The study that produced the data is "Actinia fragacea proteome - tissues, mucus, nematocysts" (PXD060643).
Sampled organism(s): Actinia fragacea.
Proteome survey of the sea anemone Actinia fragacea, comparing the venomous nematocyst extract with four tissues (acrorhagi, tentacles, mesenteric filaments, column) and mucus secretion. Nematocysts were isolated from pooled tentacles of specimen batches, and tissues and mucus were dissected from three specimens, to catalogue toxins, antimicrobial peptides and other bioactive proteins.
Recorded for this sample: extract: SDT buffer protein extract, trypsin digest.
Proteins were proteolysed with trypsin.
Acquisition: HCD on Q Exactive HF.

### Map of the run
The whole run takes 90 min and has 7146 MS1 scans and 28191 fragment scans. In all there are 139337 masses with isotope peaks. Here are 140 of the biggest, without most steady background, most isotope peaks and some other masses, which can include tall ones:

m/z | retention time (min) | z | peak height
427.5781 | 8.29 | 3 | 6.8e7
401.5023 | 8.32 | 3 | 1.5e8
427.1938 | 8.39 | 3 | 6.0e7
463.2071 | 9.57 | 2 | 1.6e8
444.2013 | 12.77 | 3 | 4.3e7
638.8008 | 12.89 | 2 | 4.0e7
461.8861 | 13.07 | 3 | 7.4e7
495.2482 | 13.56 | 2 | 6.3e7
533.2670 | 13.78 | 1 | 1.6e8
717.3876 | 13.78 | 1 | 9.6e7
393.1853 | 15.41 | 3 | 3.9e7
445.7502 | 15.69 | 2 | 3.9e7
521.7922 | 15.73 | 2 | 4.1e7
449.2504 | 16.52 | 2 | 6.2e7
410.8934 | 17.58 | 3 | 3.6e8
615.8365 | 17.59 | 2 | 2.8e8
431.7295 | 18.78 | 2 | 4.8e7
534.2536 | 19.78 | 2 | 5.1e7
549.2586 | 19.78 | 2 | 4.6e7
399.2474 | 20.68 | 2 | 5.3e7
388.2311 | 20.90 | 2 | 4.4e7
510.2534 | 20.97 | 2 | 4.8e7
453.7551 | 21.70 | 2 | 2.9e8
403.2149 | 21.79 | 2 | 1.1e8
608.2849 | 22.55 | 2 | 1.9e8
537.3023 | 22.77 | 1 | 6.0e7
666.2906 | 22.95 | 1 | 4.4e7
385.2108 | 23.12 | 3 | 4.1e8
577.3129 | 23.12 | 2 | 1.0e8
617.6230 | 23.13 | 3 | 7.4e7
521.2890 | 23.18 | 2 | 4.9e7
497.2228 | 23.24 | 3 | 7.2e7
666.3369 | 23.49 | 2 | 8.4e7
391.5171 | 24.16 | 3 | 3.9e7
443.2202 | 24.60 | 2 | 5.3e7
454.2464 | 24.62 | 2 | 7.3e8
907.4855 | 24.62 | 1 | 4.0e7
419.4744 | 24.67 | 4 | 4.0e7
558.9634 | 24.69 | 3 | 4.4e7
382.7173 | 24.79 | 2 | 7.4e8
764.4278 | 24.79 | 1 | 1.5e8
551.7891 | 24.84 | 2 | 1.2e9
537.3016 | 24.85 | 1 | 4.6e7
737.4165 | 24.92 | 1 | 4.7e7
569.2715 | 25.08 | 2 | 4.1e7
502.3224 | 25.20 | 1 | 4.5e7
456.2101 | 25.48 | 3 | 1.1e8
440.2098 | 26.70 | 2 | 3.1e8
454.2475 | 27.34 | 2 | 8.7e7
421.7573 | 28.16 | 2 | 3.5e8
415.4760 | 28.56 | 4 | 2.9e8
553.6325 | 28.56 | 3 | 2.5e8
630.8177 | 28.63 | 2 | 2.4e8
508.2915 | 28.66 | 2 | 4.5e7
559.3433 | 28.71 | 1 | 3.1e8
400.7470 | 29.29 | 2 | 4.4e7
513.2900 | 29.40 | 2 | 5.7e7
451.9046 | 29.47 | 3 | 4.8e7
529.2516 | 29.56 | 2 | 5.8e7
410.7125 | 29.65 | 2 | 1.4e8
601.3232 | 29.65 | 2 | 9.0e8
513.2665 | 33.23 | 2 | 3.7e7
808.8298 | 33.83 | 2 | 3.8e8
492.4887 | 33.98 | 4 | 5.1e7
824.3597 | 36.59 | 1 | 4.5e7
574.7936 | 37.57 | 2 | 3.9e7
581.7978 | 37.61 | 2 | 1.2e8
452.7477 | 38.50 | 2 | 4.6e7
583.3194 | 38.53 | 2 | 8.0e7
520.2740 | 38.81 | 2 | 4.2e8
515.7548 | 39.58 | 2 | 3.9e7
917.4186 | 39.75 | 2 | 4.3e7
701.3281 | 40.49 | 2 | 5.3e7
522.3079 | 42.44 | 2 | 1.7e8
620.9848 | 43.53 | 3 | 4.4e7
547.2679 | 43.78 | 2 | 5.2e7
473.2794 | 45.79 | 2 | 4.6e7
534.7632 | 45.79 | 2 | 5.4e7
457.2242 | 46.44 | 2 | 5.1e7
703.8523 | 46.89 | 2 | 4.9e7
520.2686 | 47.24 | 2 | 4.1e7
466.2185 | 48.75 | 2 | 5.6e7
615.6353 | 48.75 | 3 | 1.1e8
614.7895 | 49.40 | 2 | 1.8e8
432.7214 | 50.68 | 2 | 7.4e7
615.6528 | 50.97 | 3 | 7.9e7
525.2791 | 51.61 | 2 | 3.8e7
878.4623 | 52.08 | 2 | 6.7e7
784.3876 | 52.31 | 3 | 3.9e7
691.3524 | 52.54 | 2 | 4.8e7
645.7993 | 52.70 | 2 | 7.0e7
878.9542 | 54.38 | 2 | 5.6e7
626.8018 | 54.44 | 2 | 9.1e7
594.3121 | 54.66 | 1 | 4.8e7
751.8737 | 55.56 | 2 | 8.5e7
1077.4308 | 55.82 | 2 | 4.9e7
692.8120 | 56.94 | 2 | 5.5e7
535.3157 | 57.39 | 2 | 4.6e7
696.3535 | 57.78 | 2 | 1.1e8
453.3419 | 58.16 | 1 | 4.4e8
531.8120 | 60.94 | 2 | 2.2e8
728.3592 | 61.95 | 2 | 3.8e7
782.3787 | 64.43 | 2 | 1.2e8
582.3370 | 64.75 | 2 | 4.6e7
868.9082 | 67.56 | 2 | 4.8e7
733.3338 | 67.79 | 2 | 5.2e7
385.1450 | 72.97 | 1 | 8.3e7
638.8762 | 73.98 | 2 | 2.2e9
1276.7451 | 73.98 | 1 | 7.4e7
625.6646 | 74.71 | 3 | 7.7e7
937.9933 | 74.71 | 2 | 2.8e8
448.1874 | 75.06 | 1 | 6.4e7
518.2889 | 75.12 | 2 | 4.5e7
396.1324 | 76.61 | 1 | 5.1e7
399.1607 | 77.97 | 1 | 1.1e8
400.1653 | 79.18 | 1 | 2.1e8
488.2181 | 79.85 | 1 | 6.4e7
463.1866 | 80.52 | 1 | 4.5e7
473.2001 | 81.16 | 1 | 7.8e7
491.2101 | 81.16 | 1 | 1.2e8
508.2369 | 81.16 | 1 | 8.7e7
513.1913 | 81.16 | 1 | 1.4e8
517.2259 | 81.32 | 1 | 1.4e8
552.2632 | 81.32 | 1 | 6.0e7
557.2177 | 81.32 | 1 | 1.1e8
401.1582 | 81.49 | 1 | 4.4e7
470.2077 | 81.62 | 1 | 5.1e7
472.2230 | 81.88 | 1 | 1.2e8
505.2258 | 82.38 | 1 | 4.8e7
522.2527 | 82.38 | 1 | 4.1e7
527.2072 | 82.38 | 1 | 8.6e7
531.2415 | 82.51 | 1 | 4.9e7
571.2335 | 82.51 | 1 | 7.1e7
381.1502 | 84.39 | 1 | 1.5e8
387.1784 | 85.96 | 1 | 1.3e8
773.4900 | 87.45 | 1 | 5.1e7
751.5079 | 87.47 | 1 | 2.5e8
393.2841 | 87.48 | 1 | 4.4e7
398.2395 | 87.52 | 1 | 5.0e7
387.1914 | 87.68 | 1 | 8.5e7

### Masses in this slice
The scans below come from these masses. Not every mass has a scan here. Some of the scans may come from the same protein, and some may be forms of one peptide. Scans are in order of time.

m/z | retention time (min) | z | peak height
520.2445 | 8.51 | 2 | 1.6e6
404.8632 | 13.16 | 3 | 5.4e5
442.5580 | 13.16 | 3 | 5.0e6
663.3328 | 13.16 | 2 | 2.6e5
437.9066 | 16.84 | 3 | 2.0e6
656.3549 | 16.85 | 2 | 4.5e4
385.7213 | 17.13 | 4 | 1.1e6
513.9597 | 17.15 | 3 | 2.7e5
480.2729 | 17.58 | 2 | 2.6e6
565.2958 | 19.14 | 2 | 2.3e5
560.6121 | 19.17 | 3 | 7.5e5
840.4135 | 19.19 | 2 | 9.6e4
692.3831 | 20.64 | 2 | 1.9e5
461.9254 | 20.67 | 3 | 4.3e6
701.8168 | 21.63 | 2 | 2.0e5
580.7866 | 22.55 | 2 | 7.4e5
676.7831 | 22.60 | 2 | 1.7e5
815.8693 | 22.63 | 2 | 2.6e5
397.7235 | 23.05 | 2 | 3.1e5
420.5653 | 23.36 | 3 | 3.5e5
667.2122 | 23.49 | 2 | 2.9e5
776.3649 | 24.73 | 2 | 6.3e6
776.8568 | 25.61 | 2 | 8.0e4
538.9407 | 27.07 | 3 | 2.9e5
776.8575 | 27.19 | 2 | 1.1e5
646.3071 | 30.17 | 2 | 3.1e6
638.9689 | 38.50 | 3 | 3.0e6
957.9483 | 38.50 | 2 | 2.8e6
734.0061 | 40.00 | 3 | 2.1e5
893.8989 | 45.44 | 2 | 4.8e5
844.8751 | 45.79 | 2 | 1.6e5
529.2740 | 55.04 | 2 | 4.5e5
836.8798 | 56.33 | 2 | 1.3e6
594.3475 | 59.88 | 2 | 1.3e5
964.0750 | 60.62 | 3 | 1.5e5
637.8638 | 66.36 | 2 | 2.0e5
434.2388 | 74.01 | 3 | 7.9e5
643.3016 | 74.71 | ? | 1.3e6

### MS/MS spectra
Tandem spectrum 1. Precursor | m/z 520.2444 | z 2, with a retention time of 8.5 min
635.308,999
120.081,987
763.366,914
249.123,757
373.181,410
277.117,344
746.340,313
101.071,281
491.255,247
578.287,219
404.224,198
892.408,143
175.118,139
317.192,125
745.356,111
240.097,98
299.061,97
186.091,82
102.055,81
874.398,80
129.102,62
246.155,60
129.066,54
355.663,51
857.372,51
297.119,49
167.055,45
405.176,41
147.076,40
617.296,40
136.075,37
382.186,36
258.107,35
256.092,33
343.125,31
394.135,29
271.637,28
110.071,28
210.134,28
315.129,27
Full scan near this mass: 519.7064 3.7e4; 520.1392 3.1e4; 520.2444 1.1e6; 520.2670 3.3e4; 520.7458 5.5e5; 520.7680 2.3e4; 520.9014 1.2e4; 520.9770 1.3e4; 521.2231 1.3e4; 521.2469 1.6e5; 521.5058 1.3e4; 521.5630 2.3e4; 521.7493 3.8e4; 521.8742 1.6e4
What each peak is: 175.12 y1, 246.16 y2, 317.19 y3, 404.22 y4, 491.26 y5, 578.29 y6, 635.31 y7, 763.37 y8, 382.19 y8 2+, 892.41 y9, 277.12 b2, 405.18 b3, 617.30 y7-H2O, 745.36 y8-H2O, 746.34 y8-NH3, 373.18 y8-H2O 2+, 874.40 y9-H2O, 249.12 a2, 240.10 internal-EQ-H2O, 258.11 internal-EQ, 297.12 internal-EQG-H2O, 315.13 internal-EQG, 101.07 immonium Q, 102.06 immonium E, 120.08 immonium F
Proposed peptides:
- FEQGSSSAAR	firm

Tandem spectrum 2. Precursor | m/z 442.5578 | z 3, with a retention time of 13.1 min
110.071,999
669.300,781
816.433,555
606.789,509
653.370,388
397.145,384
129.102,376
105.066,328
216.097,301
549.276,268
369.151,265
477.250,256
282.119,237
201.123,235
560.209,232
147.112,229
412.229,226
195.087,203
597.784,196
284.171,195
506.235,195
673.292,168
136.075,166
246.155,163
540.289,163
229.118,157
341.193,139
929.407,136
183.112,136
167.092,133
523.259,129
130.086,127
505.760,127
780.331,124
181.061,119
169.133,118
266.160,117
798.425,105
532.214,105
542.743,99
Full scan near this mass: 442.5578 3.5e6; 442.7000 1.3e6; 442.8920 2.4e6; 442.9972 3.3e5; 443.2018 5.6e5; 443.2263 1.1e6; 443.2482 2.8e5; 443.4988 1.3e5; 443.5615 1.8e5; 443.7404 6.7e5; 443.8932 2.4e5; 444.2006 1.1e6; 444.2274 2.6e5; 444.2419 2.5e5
What each peak is: 147.11 y1, 284.17 y2, 341.19 y3, 412.23 y4, 540.29 y5, 653.37 y6, 816.43 y7, 477.25 y8 2+, 505.76 y9 2+, 549.28 y10 2+, 606.79 y11 2+, 229.12 b2, 673.29 b6, 129.10 y1-H2O, 130.09 y1-NH3, 266.16 y2-H2O, 523.26 y5-NH3, 597.78 y11-H2O 2+, 201.12 a2, 167.09 internal-GH-CO, 195.09 internal-GH, 282.12 internal-SGH, 397.15 internal-DSGH, 110.07 immonium H, 136.08 immonium Y
Proposed peptides:
- IDSGHYIQAGHK	firm

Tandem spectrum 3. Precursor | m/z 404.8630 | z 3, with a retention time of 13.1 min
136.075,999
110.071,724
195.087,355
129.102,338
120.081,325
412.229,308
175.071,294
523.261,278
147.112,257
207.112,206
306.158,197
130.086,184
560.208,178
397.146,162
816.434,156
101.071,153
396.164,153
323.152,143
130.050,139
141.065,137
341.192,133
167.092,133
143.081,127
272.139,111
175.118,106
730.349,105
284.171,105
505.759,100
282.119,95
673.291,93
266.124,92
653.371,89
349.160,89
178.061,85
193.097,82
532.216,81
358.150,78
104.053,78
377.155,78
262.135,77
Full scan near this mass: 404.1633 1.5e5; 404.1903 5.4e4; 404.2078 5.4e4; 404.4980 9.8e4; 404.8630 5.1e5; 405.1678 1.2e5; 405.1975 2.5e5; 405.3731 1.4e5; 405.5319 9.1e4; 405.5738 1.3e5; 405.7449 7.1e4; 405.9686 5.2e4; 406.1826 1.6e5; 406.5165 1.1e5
Compared with scan 2, this peptide measures about 113.08 Da lighter. The two peak together, so the shorter may have broken off the longer in the ion source. Recurring here: that scan's y1, y2, y3, y4, y6, y7 and y9 2+. Moved by the same mass: that scan's b6 to 560.21 (b5 here).
What each peak is: 147.11 y1, 284.17 y2, 341.19 y3, 412.23 y4, 653.37 y6, 816.43 y7, 505.76 y9 2+, 397.15 b4, 560.21 b5, 673.29 b6, 129.10 y1-H2O, 130.09 y1-NH3, 523.26 y5-NH3, 262.14 y5-NH3 2+, 175.07 a2, 532.22 a5, 167.09 internal-GH-CO, 195.09 internal-GH, 266.12 internal-AGH, 282.12 internal-SGH, 358.15 internal-GHY, 101.07 immonium Q, 110.07 immonium H, 136.08 immonium Y
Proposed peptides:
- DSGHYIQAGHK	firm

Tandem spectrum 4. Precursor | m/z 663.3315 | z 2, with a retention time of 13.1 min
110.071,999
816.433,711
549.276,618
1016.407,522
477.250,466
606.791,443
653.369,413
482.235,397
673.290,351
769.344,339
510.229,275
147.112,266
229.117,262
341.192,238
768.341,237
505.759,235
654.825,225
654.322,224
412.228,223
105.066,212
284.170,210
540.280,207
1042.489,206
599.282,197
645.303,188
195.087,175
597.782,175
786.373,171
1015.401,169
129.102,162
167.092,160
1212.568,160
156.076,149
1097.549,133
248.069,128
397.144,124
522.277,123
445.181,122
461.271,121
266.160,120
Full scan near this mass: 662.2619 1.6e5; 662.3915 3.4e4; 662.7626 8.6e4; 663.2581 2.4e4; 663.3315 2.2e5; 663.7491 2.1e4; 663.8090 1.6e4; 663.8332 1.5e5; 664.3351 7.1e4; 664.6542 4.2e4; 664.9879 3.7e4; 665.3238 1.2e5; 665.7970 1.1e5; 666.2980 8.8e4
Same neutral mass as scan 2, at another charge and at about the same time. Recurring here: that scan's y3, y4, y6, y7, y8 2+, y9 2+, y10 2+ and y11 2+.
What each peak is: 147.11 y1, 284.17 y2, 341.19 y3, 412.23 y4, 653.37 y6, 816.43 y7, 477.25 y8 2+, 505.76 y9 2+, 1097.55 y10, 549.28 y10 2+, 1212.57 y11, 606.79 y11 2+, 229.12 b2, 510.23 b5, 673.29 b6, 786.37 b7, 1042.49 b10, 129.10 y1-H2O, 266.16 y2-H2O, 597.78 y11-H2O 2+, 482.24 a5, 654.32 precursor-H2O 2+, 167.09 internal-GH-CO, 195.09 internal-GH, 397.14 internal-DSGH, 445.18 internal-SGHY, 110.07 immonium H, 654.83 precursor-H2O 2+ isotope
Proposed peptides:
- IDSGHYIQAGHK	firm

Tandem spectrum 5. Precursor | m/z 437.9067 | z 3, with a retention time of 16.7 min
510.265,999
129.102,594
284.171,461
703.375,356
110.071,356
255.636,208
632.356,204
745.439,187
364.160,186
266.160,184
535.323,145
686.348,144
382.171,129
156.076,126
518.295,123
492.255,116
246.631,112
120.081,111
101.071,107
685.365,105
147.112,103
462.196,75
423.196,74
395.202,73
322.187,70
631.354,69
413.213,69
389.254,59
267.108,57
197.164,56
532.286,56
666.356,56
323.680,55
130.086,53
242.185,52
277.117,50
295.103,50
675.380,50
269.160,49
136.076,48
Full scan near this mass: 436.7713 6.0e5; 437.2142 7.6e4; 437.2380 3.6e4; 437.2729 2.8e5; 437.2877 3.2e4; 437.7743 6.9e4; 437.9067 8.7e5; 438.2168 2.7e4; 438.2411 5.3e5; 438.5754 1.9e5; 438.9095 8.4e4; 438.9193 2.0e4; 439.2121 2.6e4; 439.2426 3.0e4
What each peak is: 147.11 y1, 284.17 y2, 413.21 y3, 510.27 y4, 255.64 y4 2+, 666.36 y6, 242.19 b2, 389.25 b3, 518.30 b4, 323.68 b5 2+, 703.38 b6, 129.10 y1-H2O, 130.09 y1-NH3, 266.16 y2-H2O, 395.20 y3-H2O, 492.26 y4-H2O, 246.63 y4-H2O 2+, 685.37 b6-H2O, 686.35 b6-NH3, 675.38 a6, 267.11 internal-EH, 277.12 internal-FE, 364.16 internal-PEH, 462.20 internal-FEQG, 101.07 immonium Q, 110.07 immonium H, 120.08 immonium F
Proposed peptides:
- KLFEQGVPEHK	firm

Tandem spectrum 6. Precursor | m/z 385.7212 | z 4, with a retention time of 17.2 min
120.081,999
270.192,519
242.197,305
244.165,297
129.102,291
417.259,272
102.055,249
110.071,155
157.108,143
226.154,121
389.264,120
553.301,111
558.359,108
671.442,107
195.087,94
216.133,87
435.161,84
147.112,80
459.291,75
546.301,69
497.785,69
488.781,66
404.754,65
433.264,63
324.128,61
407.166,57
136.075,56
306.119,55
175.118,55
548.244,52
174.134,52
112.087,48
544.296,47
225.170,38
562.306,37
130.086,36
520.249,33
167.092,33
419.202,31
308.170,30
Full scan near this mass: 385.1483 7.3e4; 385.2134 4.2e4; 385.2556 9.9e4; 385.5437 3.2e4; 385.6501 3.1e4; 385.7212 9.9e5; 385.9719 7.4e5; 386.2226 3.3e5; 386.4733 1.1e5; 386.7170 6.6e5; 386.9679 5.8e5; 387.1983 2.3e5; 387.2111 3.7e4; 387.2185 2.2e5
What each peak is: 147.11 y1, 244.17 y2, 459.29 y4, 558.36 y5, 671.44 y6, 404.75 y7 2+, 433.26 y8 2+, 497.79 y9 2+, 562.31 y10 2+, 270.19 b2, 417.26 b3, 546.30 b4, 129.10 y1-H2O, 130.09 y1-NH3, 226.15 y2-H2O, 488.78 y9-H2O 2+, 553.30 y10-H2O 2+, 242.20 a2, 389.26 a3, 167.09 internal-GH-CO, 195.09 internal-GH, 216.13 internal-SK, 306.12 internal-EGH-H2O, 308.17 internal-GHL, 324.13 internal-EGH, 102.06 immonium E, 110.07 immonium H, 112.09 immonium R-NH3, 120.08 immonium F
Proposed peptides:
- RIFEEGHLVSKPK	firm

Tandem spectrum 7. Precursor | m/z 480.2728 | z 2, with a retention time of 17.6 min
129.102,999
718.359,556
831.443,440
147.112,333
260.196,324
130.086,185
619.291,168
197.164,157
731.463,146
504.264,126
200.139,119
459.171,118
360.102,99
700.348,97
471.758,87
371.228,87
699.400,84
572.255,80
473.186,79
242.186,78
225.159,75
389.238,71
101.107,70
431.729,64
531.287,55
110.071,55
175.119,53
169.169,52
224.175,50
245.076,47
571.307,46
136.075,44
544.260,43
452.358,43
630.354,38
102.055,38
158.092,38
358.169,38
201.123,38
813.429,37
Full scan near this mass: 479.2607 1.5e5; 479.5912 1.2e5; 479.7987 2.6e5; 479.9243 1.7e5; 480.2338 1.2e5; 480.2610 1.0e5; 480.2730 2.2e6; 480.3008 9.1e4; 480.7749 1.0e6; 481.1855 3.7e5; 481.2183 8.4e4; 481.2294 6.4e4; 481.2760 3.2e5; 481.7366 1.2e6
What each peak is: 147.11 y1, 260.20 y2, 389.24 y3, 504.26 y4, 619.29 y5, 718.36 y6, 831.44 y7, 242.19 b2, 571.31 b5, 700.35 b6, 813.43 b7, 129.10 y1-H2O, 130.09 y1-NH3, 371.23 y3-H2O, 224.18 b2-H2O, 225.16 b2-NH3, 101.11 a1, 471.76 precursor-NH3 2+, 245.08 internal-DE, 360.10 internal-DDE, 459.17 internal-VDDE, 473.19 internal-DDEL, 102.06 immonium E
Proposed peptides:
- KLVDDELK	firm

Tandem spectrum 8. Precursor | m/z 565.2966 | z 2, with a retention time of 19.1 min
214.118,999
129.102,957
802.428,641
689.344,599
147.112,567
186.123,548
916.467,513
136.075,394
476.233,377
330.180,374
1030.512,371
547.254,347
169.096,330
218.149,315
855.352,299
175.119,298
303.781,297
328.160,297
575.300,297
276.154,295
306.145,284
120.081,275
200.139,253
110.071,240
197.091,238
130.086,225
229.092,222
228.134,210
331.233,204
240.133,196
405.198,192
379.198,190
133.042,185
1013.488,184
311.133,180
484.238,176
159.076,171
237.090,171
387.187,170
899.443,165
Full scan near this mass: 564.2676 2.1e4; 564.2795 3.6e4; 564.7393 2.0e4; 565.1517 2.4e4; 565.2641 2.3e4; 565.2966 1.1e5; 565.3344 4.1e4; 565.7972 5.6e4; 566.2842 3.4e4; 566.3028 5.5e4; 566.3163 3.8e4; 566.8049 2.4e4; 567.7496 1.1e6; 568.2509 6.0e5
What each peak is: no ion series assigned
Proposed peptides: no peptide assigned

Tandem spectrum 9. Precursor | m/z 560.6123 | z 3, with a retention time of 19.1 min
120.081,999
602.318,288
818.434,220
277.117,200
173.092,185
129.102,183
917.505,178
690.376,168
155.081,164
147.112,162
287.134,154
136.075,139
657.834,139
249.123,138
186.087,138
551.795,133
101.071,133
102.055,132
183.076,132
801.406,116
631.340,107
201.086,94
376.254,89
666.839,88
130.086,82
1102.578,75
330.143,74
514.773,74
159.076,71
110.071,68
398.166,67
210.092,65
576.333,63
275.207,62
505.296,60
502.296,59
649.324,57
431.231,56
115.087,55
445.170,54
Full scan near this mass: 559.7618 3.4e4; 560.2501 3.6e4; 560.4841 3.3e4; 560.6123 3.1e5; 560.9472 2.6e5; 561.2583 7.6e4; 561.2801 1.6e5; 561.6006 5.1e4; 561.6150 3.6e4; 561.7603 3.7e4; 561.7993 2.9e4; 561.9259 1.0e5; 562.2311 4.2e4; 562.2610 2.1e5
What each peak is: 147.11 y1, 275.21 y2, 376.25 y3, 505.30 y4, 576.33 y5, 690.38 y6, 818.43 y7, 917.51 y8, 1102.58 y10, 551.80 y10 2+, 602.32 y11 2+, 666.84 y12 2+, 201.09 b2, 129.10 y1-H2O, 130.09 y1-NH3, 801.41 y7-NH3, 514.77 y9-NH3 2+, 657.83 y12-H2O 2+, 183.08 b2-H2O, 330.14 b3-H2O, 102.06 a1, 173.09 a2, 159.08 internal-TG, 186.09 internal-GQ, 249.12 internal-FE-CO, 277.12 internal-FE, 287.13 internal-TGQ, 101.07 immonium Q, 120.08 immonium F
Proposed peptides:
- EAFETGQVQNAETKK	firm

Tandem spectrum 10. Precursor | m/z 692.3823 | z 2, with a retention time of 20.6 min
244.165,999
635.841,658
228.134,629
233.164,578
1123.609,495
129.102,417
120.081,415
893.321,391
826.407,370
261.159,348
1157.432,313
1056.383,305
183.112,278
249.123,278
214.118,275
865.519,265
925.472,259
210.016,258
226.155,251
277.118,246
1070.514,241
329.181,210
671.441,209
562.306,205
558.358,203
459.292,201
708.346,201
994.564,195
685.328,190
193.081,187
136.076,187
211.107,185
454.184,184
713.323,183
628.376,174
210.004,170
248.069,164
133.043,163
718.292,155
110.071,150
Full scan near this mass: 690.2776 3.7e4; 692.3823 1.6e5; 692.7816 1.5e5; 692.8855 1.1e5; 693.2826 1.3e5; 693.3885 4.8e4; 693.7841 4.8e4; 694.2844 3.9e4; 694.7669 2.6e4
Compared with scan 6, this peptide measures about 156.11 Da lighter. Recurring here: that scan's y2, y4, y5, y6 and y10 2+. Moved by the same mass: scan 6's b3 to 261.16 (b2 here).
What each peak is: 244.17 y2, 459.29 y4, 558.36 y5, 671.44 y6, 865.52 y8, 994.56 y9, 1123.61 y10, 562.31 y10 2+, 635.84 y11 2+, 261.16 b2, 713.32 b6, 826.41 b7, 925.47 b8, 129.10 y1-H2O, 226.16 y2-H2O, 233.16 a2, 685.33 a6, 249.12 internal-FE-CO, 277.12 internal-FE, 110.07 immonium H, 120.08 immonium F
Proposed peptides:
- IFEEGHLVSKPK	firm

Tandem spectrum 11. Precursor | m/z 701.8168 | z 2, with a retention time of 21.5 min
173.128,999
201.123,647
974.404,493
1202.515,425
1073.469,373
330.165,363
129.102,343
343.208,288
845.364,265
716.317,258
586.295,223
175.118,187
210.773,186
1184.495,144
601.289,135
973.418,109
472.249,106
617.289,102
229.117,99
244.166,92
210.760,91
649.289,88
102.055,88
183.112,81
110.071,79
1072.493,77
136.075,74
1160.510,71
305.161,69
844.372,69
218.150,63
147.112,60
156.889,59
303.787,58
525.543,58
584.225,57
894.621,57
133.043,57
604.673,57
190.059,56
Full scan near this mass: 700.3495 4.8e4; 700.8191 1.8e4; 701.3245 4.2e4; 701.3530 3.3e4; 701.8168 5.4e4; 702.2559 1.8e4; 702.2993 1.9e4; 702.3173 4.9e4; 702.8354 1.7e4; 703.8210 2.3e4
What each peak is: 175.12 y1, 343.21 y3, 472.25 y4, 601.29 y5, 716.32 y6, 845.36 y7, 974.40 y8, 1073.47 y9, 1202.52 y10, 201.12 b2, 330.17 b3, 1184.50 y10-H2O, 183.11 b2-H2O, 173.13 a2, 229.12 internal-VE, 102.06 immonium E
Proposed peptides:
- TVEVEQ(deam)DEEPAR	firm

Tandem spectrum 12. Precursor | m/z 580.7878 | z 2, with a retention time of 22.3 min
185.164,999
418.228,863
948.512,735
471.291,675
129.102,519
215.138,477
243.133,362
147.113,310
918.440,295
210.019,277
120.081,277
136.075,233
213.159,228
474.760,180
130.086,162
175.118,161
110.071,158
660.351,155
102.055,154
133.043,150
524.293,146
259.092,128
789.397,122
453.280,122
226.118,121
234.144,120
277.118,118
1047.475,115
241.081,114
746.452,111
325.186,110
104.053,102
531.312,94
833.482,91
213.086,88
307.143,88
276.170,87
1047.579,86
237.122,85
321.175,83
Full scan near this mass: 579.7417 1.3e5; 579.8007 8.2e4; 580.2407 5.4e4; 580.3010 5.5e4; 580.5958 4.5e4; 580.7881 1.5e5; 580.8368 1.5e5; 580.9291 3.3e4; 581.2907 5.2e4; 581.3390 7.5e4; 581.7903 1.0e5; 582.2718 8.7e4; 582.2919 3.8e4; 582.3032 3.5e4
What each peak is: 147.11 y1, 234.14 y2, 321.18 y3, 418.23 y4, 531.31 y5, 660.35 y6, 789.40 y7, 918.44 y8, 1047.48 y9, 243.13 b2, 129.10 y1-H2O, 130.09 y1-NH3, 215.14 a2, 102.06 immonium E
Proposed peptides:
- IEEEELPSSK	firm

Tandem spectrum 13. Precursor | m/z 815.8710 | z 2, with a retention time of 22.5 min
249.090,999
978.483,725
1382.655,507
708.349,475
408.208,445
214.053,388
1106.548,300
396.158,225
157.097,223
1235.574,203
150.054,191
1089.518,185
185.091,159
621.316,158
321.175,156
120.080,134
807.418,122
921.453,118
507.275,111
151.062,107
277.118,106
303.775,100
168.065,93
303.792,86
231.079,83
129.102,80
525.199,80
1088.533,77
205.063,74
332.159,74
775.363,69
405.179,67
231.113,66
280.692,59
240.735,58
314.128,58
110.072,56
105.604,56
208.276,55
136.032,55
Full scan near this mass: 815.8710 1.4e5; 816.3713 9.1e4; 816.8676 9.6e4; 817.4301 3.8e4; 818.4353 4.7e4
What each peak is: 321.18 y3, 408.21 y4, 507.28 y5, 621.32 y6, 708.35 y7, 807.42 y8, 921.45 y9, 978.48 y10, 1106.55 y11, 1235.57 y12, 1382.66 y13, 249.09 b2, 396.16 b3, 525.20 b4, 129.10 y1-H2O, 1088.53 y11-H2O, 1089.52 y11-NH3, 185.09 b2-CH4SO, 231.08 b2-H2O, 332.16 b3-CH4SO, 277.12 internal-FE, 120.08 immonium F
Proposed peptides:
- TM(ox)FEQGNVSNVSSSK	firm

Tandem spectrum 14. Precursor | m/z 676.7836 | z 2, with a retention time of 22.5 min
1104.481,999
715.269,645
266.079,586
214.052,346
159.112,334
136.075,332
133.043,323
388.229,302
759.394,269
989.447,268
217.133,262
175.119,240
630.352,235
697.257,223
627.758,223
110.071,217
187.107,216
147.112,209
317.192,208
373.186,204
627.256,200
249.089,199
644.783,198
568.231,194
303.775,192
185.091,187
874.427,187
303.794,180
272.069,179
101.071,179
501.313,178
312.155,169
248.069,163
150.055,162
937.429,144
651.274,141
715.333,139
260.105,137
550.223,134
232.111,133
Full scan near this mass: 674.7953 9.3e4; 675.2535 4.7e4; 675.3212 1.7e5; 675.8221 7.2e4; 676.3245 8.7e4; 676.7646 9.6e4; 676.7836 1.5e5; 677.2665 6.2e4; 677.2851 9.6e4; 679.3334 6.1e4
What each peak is: 175.12 y1, 317.19 y3, 388.23 y4, 501.31 y5, 630.35 y6, 759.39 y7, 874.43 y8, 989.45 y9, 1104.48 y10, 249.09 b2, 185.09 b2-CH4SO, 644.78 precursor-CH4SO 2+
Proposed peptides:
- TM(ox)DDDEELAAAR	firm

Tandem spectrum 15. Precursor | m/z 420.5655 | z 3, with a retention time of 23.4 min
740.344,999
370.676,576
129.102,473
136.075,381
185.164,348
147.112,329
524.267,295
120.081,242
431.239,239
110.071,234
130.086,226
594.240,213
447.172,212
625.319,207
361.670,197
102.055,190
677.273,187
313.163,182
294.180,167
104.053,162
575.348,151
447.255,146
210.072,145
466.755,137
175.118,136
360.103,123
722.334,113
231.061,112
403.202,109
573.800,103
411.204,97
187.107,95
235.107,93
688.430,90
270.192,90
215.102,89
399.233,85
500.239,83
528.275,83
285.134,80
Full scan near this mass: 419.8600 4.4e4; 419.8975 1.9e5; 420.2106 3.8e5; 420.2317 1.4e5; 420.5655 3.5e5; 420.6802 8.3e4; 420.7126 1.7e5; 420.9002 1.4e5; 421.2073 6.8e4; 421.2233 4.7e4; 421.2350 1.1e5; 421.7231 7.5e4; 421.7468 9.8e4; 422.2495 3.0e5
What each peak is: 147.11 y1, 447.26 y5, 575.35 y6, 688.43 y7, 466.76 y9 2+, 524.27 y10 2+, 573.80 y11 2+, 129.10 y1-H2O, 130.09 y1-NH3, 187.11 y2-NH3, 185.16 a2, 360.10 internal-DDE, 102.06 immonium E
Proposed peptides:
- LVDDELKATAGK	firm

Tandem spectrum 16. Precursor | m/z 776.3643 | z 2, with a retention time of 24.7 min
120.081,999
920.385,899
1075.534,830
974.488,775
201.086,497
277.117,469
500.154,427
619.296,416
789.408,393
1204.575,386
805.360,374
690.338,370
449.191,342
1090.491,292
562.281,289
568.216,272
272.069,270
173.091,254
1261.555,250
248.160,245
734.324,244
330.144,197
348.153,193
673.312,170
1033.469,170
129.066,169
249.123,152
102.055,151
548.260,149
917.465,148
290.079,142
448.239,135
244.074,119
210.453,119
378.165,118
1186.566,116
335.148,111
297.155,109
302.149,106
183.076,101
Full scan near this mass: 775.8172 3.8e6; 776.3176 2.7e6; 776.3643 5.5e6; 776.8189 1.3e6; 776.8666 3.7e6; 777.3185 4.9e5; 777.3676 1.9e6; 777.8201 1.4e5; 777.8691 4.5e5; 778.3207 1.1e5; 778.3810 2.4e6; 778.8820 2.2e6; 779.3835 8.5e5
Against scan 9, the neutral mass is about 128.10 Da lighter. Shared peaks include scan 9's b2. Moved by the same mass: scan 9's y3 to 248.16 (y2 here), y5 to 448.24 (y4 here), y6 to 562.28 (y5 here), y7 to 690.34 (y6 here), y8 to 789.41 (y7 here).
What each peak is: 248.16 y2, 448.24 y4, 562.28 y5, 690.34 y6, 789.41 y7, 917.47 y8, 974.49 y9, 1075.53 y10, 1204.58 y11, 201.09 b2, 348.15 b3, 673.31 y6-NH3, 1186.57 y11-H2O, 183.08 b2-H2O, 330.14 b3-H2O, 102.06 a1, 173.09 a2, 249.12 internal-FE-CO, 277.12 internal-FE, 378.17 internal-FET, 120.08 immonium F
Proposed peptides:
- EAFETGQVQNAETK	firm
Probably mixed in: EC(cam)GNGIDADAVNC(cam)R, charge 2, m/z 775.82; its peaks: 290.08 b2, 335.15 y2, 449.19 y3, 548.26 y4, 619.30 y5, 734.32 y6, 805.36 y7, 920.39 y8, 1033.47 y9, 1090.49 y10, 1261.56 y12

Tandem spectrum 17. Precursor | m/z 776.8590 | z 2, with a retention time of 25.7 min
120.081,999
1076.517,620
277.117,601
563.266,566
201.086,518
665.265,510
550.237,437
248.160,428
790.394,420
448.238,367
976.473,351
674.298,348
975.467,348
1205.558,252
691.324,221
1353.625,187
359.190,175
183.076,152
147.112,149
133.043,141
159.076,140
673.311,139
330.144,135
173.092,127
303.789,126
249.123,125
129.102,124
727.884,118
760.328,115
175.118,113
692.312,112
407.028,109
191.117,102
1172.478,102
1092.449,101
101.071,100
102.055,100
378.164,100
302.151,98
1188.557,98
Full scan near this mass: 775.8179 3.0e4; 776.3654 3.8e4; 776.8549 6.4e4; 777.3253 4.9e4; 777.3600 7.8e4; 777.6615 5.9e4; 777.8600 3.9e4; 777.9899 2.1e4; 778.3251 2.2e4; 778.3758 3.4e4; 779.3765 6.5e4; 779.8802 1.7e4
Relative to scan 16, this peptide measures about 0.99 Da heavier. The peaks in common include that scan's b2, y2 and y4. Shifted by that mass: that scan's y5 to 563.27, y6 to 691.32, y7 to 790.39, y9 to 975.47, y10 to 1076.52.
What each peak is: 147.11 y1, 248.16 y2, 448.24 y4, 563.27 y5, 691.32 y6, 790.39 y7, 975.47 y9, 1076.52 y10, 1205.56 y11, 201.09 b2, 129.10 y1-H2O, 359.19 y3-H2O, 673.31 y6-H2O, 674.30 y6-NH3, 183.08 b2-H2O, 330.14 b3-H2O, 102.06 a1, 173.09 a2, 159.08 internal-TG, 249.12 internal-FE-CO, 277.12 internal-FE, 378.16 internal-FET, 101.07 immonium Q, 120.08 immonium F, 976.47 y9 isotope
Proposed peptides:
- EAFETGQVQN(deam)AETK	firm

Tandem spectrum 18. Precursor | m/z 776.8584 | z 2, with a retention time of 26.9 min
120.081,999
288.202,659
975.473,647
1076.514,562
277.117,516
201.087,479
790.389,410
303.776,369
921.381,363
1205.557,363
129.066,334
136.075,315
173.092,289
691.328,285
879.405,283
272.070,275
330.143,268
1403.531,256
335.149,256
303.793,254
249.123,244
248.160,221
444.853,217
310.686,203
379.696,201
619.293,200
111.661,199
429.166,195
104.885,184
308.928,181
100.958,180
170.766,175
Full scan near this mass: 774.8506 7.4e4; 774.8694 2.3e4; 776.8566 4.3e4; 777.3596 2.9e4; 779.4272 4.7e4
The same precursor as scan 17. Recurring here: scan 17's b2, y2, y6, y7, y9, y10 and y11.
What each peak is: 248.16 y2, 691.33 y6, 790.39 y7, 975.47 y9, 1076.51 y10, 1205.56 y11, 201.09 b2, 330.14 b3-H2O, 173.09 a2, 249.12 internal-FE-CO, 277.12 internal-FE, 120.08 immonium F
Proposed peptides:
- EAFETGQVQN(deam)AETK	tentative
- EAFETGQVQ(deam)NAETK	speculative
The fragments leave the site open.

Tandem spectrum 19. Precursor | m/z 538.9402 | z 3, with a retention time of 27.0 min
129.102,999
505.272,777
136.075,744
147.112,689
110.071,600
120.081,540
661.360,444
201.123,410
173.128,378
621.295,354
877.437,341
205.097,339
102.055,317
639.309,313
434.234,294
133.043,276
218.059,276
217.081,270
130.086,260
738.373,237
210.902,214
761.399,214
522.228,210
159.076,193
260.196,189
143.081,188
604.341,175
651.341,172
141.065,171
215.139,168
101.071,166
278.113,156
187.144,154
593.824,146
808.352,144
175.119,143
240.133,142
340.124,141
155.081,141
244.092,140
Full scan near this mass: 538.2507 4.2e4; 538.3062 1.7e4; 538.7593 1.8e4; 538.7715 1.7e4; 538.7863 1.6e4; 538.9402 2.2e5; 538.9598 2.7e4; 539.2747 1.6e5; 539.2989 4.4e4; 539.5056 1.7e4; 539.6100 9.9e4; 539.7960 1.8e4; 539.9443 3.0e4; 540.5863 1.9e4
What each peak is: 175.12 y1, 434.23 y4, 505.27 y5, 604.34 y6, 661.36 y7, 877.44 y9, 340.12 b3, 639.31 b6, 738.37 b7, 522.23 b5-H2O, 621.30 b6-H2O, 102.06 immonium E, 110.07 immonium H
Proposed peptides:
- SHDVTVVSEGVATASR	firm

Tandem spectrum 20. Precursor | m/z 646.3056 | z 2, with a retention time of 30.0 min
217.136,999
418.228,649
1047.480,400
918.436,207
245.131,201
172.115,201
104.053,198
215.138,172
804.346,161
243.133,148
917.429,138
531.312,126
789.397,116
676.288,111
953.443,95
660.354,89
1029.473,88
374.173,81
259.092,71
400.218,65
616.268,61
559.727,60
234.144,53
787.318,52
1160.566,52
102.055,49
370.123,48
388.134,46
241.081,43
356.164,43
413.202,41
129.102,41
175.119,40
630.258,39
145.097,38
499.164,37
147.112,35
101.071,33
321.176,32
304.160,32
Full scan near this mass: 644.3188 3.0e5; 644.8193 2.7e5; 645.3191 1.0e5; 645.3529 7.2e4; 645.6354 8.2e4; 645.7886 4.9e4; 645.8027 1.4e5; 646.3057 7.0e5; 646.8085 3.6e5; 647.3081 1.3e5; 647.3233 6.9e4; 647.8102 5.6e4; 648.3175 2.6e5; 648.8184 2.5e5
Against scan 12, the neutral mass is about 131.04 Da heavier. Recurring here: scan 12's y2, y3, y4, y5, y6, y7, y8 and y9. Moved by the same mass: that scan's b2 to 374.17 (b3 here).
What each peak is: 147.11 y1, 234.14 y2, 321.18 y3, 418.23 y4, 531.31 y5, 660.35 y6, 789.40 y7, 918.44 y8, 1047.48 y9, 1160.57 y10, 245.13 b2, 374.17 b3, 129.10 y1-H2O, 400.22 y4-H2O, 1029.47 y9-H2O, 356.16 b3-H2O, 217.14 a2, 215.14 internal-IE-CO, 241.08 internal-EE-H2O, 243.13 internal-IE, 259.09 internal-EE, 370.12 internal-EEE-H2O, 388.13 internal-EEE, 102.06 immonium E, 104.05 immonium M
Proposed peptides:
- MIEEEELPSSK	firm

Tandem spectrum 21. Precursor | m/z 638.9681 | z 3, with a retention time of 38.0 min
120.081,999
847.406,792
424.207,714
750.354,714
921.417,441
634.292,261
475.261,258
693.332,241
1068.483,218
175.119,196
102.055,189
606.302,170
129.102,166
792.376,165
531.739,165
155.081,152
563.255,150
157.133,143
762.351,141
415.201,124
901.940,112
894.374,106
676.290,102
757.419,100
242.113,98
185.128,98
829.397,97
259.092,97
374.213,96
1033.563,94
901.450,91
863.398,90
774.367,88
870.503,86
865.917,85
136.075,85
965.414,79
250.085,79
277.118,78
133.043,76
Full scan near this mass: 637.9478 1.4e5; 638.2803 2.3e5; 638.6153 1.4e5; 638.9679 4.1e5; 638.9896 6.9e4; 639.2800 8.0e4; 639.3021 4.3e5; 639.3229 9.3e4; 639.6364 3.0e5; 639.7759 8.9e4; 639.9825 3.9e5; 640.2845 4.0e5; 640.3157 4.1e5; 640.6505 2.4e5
What each peak is: 175.12 y1, 374.21 y3, 475.26 y4, 606.30 y5, 693.33 y6, 750.35 y7, 847.41 y8, 424.21 y8 2+, 792.38 b6, 921.42 b7, 1068.48 b8, 829.40 y8-H2O, 415.20 y8-H2O 2+, 774.37 b6-H2O, 155.08 internal-PG, 242.11 internal-PGS, 259.09 internal-EE, 277.12 internal-EF, 102.06 immonium E, 120.08 immonium F, 136.08 immonium Y
Proposed peptides:
- KYIEEEEFPGSMTAQR	firm

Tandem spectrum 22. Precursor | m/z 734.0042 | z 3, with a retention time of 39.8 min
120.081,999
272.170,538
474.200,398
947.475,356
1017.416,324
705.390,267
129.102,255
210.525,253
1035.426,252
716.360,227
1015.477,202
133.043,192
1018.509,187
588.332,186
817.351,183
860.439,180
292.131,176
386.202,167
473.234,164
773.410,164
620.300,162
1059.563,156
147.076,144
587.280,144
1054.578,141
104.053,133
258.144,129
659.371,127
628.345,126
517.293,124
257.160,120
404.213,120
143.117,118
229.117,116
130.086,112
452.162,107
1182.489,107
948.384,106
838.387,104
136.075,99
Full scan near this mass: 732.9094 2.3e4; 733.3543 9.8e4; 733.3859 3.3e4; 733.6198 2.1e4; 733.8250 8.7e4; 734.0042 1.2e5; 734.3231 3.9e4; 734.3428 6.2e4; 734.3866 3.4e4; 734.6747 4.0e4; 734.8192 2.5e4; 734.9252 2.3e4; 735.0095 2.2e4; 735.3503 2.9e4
What each peak is: 404.21 y3, 517.29 y4, 588.33 y5, 659.37 y6, 773.41 y7, 860.44 y8, 947.48 y9, 1018.51 y10, 817.35 b7, 948.38 b8, 1035.43 b9, 1182.49 b10, 129.10 y1-H2O, 130.09 y1-NH3, 257.16 y2-H2O, 258.14 y2-NH3, 386.20 y3-H2O, 1017.42 b9-H2O, 229.12 internal-ID, 104.05 immonium M, 120.08 immonium F
Proposed peptides:
- KTIDDEDMSFASSNAALEQK	firm

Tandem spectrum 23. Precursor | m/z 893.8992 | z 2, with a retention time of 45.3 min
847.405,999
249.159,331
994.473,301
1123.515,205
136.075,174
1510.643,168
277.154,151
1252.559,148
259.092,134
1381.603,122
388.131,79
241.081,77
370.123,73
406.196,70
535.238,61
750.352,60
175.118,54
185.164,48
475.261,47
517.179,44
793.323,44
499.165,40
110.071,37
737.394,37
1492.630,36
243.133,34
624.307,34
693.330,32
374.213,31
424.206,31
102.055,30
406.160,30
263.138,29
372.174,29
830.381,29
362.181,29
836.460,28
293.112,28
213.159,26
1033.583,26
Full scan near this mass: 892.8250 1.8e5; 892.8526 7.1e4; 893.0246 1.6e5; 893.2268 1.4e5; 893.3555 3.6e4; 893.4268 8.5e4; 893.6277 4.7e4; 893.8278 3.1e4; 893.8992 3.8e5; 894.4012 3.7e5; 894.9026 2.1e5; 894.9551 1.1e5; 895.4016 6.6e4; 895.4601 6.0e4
Relative to scan 21, this peptide measures about 128.10 Da lighter. The peaks in common include scan 21's y1, y3, y4, y6, y7, y8 and y8 2+. Moved by the same mass: scan 21's b7 to 793.32 (b6 here).
What each peak is: 175.12 y1, 374.21 y3, 475.26 y4, 693.33 y6, 750.35 y7, 847.41 y8, 424.21 y8 2+, 994.47 y9, 1123.52 y10, 1252.56 y11, 1381.60 y12, 1510.64 y13, 277.15 b2, 406.20 b3, 535.24 b4, 793.32 b6, 830.38 y8-NH3, 1492.63 y13-H2O, 249.16 a2, 241.08 internal-EE-H2O, 243.13 internal-IE, 259.09 internal-EE, 370.12 internal-EEE-H2O, 372.17 internal-IEE, 388.13 internal-EEE, 406.16 internal-EEF, 517.18 internal-EEEE, 102.06 immonium E, 136.08 immonium Y
Proposed peptides:
- YIEEEEFPGSMTAQR	firm

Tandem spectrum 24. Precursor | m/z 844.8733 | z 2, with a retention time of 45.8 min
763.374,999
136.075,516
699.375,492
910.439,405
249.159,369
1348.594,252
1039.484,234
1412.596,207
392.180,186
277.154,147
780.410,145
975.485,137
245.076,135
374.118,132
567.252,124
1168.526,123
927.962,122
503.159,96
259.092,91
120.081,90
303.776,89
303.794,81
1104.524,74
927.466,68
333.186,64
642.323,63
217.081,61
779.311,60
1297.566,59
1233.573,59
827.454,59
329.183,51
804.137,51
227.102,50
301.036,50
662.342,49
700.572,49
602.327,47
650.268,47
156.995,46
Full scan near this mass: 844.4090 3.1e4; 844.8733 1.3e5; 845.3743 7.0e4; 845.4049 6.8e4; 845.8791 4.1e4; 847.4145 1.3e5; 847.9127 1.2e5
What each peak is: 333.19 y3, 567.25 y5, 763.37 y7, 910.44 y8, 1039.48 y9, 1168.53 y10, 1297.57 y11, 1412.60 y12, 277.15 b2, 392.18 b3, 650.27 b5, 779.31 b6, 602.33 y6-CH4SO, 699.38 y7-CH4SO, 975.49 y9-CH4SO, 1104.52 y10-CH4SO, 1233.57 y11-CH4SO, 1348.59 y12-CH4SO, 249.16 a2, 217.08 internal-DE-CO, 245.08 internal-DE, 259.09 internal-EE, 374.12 internal-DEE, 503.16 internal-DEEE, 120.08 immonium F, 136.08 immonium Y
Proposed peptides:
- YLDEEEFPVSM(ox)TGR	firm

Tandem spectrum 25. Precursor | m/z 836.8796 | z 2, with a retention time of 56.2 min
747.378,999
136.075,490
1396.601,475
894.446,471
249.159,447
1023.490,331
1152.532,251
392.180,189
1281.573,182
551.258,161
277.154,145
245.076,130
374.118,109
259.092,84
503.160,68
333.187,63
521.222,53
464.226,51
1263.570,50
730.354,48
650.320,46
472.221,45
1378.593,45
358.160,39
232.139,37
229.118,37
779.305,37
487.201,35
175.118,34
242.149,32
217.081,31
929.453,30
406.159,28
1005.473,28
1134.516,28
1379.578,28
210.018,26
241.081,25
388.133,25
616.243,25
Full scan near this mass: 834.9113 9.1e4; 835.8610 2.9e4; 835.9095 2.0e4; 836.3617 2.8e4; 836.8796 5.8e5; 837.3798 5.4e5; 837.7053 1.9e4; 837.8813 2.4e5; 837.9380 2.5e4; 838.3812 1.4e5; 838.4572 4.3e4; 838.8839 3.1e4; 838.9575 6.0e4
Against scan 24, this peptide measures about 15.99 Da lighter. Shared peaks include that scan's b2, b3, b6 and y3. Moved by the same mass: scan 24's y5 to 551.26, y7 to 747.38, y8 to 894.45, y9 to 1023.49, y10 to 1152.53.
What each peak is: 175.12 y1, 232.14 y2, 333.19 y3, 464.23 y4, 551.26 y5, 650.32 y6, 747.38 y7, 894.45 y8, 1023.49 y9, 1152.53 y10, 1281.57 y11, 1396.60 y12, 277.15 b2, 392.18 b3, 521.22 b4, 779.31 b6, 730.35 y7-NH3, 1005.47 y9-H2O, 1134.52 y10-H2O, 1263.57 y11-H2O, 1378.59 y12-H2O, 1379.58 y12-NH3, 249.16 a2, 217.08 internal-DE-CO, 229.12 internal-LD, 241.08 internal-EE-H2O, 245.08 internal-DE, 259.09 internal-EE, 358.16 internal-LDE, 374.12 internal-DEE, 388.13 internal-EEE, 406.16 internal-EEF, 487.20 internal-LDEE, 503.16 internal-DEEE, 136.08 immonium Y
Proposed peptides:
- YLDEEEFPVSMTGR	firm

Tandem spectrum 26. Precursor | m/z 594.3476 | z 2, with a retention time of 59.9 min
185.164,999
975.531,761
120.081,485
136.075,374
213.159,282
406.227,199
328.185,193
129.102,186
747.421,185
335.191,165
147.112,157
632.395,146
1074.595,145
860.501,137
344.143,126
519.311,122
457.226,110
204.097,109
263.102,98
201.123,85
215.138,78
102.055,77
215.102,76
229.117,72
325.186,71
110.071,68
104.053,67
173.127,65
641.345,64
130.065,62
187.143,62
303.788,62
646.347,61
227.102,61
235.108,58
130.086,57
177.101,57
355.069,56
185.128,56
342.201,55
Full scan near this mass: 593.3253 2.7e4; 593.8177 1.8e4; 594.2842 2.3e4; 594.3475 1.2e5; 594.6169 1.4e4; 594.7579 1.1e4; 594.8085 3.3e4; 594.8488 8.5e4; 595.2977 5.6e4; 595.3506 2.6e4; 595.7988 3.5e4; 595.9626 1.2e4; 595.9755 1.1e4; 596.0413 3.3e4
What each peak is: 147.11 y1, 335.19 y3, 406.23 y4, 519.31 y5, 632.40 y6, 747.42 y7, 860.50 y8, 975.53 y9, 1074.60 y10, 213.16 b2, 328.19 b3, 129.10 y1-H2O, 130.09 y1-NH3, 185.16 a2, 185.13 internal-LA, 201.12 internal-DL-CO, 215.10 internal-VD, 229.12 internal-DL, 342.20 internal-LDL, 344.14 internal-DLD, 457.23 internal-DLDL
Proposed peptides:
- LVDLDLLASTK	firm

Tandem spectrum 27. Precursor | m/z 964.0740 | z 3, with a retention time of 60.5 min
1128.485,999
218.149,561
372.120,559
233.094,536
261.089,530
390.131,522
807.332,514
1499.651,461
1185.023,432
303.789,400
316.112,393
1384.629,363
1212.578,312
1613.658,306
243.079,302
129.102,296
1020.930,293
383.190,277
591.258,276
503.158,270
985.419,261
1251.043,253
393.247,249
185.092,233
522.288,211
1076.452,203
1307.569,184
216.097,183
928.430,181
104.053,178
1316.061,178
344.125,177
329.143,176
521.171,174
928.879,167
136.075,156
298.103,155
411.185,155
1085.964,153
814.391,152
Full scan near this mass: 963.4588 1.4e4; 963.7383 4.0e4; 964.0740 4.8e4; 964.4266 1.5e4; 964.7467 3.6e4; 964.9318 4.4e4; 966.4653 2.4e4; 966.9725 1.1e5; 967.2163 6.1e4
What each peak is: 218.15 y2, 591.26 y5, 1613.66 y13, 807.33 y13 2+, 928.88 y15 2+, 985.42 y16 2+, 1020.93 y17 2+, 1128.49 y19 2+, 1185.02 y20 2+, 261.09 b2, 390.13 b3, 521.17 b4, 129.10 y1-H2O, 1076.45 y18-NH3 2+, 243.08 b2-H2O, 372.12 b3-H2O, 503.16 b4-H2O, 233.09 a2, 216.10 internal-SQ, 298.10 internal-EDA-H2O, 316.11 internal-EDA, 104.05 immonium M, 136.08 immonium Y
Proposed peptides:
- EMEMISQALQN(deam)PNRFDYDDEEDAK with an M+1 precursor	fair
- EMEMISQALQ(deam)NPNRFDYDDEEDAK with an M+1 precursor	speculative

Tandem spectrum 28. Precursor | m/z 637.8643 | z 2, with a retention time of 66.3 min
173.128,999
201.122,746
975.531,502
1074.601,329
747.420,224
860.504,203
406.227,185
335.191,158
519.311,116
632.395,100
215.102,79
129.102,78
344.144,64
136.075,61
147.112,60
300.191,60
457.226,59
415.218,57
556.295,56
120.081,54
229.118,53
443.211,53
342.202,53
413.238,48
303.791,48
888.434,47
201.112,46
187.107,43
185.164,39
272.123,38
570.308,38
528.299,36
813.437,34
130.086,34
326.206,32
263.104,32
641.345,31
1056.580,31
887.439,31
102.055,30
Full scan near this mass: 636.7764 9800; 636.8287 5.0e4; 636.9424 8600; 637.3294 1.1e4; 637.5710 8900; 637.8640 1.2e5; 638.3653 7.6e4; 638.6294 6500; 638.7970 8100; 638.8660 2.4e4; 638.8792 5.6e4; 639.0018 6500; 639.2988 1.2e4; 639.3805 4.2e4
Relative to scan 26, the neutral mass is about 87.03 Da heavier. Recurring here: that scan's y3, y4, y5, y6, y7, y8, y9 and y10. Shifted by that mass: that scan's b2 to 300.19 (b3 here), b3 to 415.22 (b4 here).
What each peak is: 147.11 y1, 335.19 y3, 406.23 y4, 519.31 y5, 632.40 y6, 747.42 y7, 860.50 y8, 975.53 y9, 1074.60 y10, 201.12 b2, 300.19 b3, 415.22 b4, 528.30 b5, 129.10 y1-H2O, 130.09 y1-NH3, 1056.58 y10-H2O, 173.13 a2, 187.11 internal-VD-CO, 215.10 internal-VD, 229.12 internal-DL, 342.20 internal-LDL, 344.14 internal-DLD, 413.24 internal-DLLA, 443.21 internal-VDLD, 457.23 internal-DLDL
Proposed peptides:
- SLVDLDLLASTK	firm

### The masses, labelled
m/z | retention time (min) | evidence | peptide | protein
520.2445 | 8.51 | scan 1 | FEQGSSSAAR | a variant or close relative of Uncharacterized protein LOC116287130 isoform X1 (A0A6P8HAV6)
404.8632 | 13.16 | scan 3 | DSGHYIQAGHK | Uncharacterized protein LOC116287130 isoform X1 (A0A6P8HAV6)
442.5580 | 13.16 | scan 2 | IDSGHYIQAGHK | Uncharacterized protein LOC116287130 isoform X1 (A0A6P8HAV6)
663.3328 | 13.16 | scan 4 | IDSGHYIQAGHK | Uncharacterized protein LOC116287130 isoform X1 (A0A6P8HAV6)
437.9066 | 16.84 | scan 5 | KLFEQGVPEHK | Uncharacterized protein LOC116287130 isoform X1 (A0A6P8HAV6)
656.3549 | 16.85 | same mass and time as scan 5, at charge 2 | KLFEQGVPEHK | Uncharacterized protein LOC116287130 isoform X1 (A0A6P8HAV6)
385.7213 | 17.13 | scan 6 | RIFEEGHLVSKPK | Uncharacterized protein LOC116287130 isoform X1 (A0A6P8HAV6)
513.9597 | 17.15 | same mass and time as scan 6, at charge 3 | RIFEEGHLVSKPK | Uncharacterized protein LOC116287130 isoform X1 (A0A6P8HAV6)
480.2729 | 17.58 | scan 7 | KLVDDELK | Uncharacterized protein LOC116287130 isoform X1 (A0A6P8HAV6)
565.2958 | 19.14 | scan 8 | no label | -
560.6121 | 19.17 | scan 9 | EAFETGQVQNAETKK | Uncharacterized protein LOC116287130 isoform X1 (A0A6P8HAV6)
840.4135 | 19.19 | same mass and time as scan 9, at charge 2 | EAFETGQVQNAETKK | Uncharacterized protein LOC116287130 isoform X1 (A0A6P8HAV6)
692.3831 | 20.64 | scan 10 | IFEEGHLVSKPK | Uncharacterized protein LOC116287130 isoform X1 (A0A6P8HAV6)
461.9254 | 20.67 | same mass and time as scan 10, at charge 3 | IFEEGHLVSKPK | Uncharacterized protein LOC116287130 isoform X1 (A0A6P8HAV6)
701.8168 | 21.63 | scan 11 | TVEVEQ(deam)DEEPAR | Uncharacterized protein LOC116287130 isoform X1 (A0A6P8HAV6)
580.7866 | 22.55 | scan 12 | IEEEELPSSK | Uncharacterized protein LOC116287130 isoform X1 (A0A6P8HAV6)
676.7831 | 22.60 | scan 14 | TM(ox)DDDEELAAAR | Uncharacterized protein LOC116287130 isoform X1 (A0A6P8HAV6)
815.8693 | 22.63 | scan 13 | TM(ox)FEQGNVSNVSSSK | Uncharacterized protein LOC116287130 isoform X1 (A0A6P8HAV6)
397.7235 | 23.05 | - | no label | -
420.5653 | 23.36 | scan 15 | LVDDELKATAGK | Uncharacterized protein LOC116287130 isoform X1 (A0A6P8HAV6)
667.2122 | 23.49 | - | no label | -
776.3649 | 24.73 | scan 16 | EAFETGQVQNAETK | Uncharacterized protein LOC116287130 isoform X1 (A0A6P8HAV6)
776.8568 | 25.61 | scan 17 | EAFETGQVQN(deam)AETK | Uncharacterized protein LOC116287130 isoform X1 (A0A6P8HAV6)
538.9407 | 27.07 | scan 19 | SHDVTVVSEGVATASR | Uncharacterized protein LOC116287130 isoform X1 (A0A6P8HAV6)
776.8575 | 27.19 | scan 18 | EAFETGQVQN(deam)AETK (site uncertain) | Uncharacterized protein LOC116287130 isoform X1 (A0A6P8HAV6)
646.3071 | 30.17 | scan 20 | MIEEEELPSSK | Uncharacterized protein LOC116287130 isoform X1 (A0A6P8HAV6)
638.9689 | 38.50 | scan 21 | KYIEEEEFPGSMTAQR | Uncharacterized protein LOC116287130 isoform X1 (A0A6P8HAV6)
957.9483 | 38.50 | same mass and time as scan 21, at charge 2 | KYIEEEEFPGSMTAQR | Uncharacterized protein LOC116287130 isoform X1 (A0A6P8HAV6)
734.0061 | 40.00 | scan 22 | KTIDDEDMSFASSNAALEQK | Uncharacterized protein LOC116287130 isoform X1 (A0A6P8HAV6)
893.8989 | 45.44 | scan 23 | YIEEEEFPGSMTAQR | Uncharacterized protein LOC116287130 isoform X1 (A0A6P8HAV6)
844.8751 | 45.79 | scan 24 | YLDEEEFPVSM(ox)TGR | Uncharacterized protein LOC116287130 isoform X1 (A0A6P8HAV6)
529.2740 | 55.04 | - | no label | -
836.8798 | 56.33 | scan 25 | YLDEEEFPVSMTGR | Uncharacterized protein LOC116287130 isoform X1 (A0A6P8HAV6)
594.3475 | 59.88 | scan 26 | LVDLDLLASTK | Epsin-2-like (A0A6P8ICZ3)
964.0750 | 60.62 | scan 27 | EMEMISQALQN(deam)PNRFDYDDEEDAK with an M+1 precursor (uncertain) | Uncharacterized protein LOC116287130 isoform X1 (A0A6P8HAV6)
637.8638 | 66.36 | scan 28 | SLVDLDLLASTK | Epsin-2-like (A0A6P8ICZ3)
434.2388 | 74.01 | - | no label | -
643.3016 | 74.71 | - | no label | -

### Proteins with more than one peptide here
- Scans 1, 2, 3, 4, 5, 6, 7, 9, 10, 11, 12, 13, 14, 15, 16, 17, 18, 19, 20, 21, 22, 23, 24, 25 and 27: 21 peptides of Uncharacterized protein LOC116287130 isoform X1 (LOC116287130, A0A6P8HAV6, Actinia tenebrosa) or of its close relatives.
- Scans 26 and 28: 2 peptides of Epsin-2-like (LOC116299297, A0A6P8ICZ3, Actinia tenebrosa). These scans cover residues 443-454 of its 536 residues.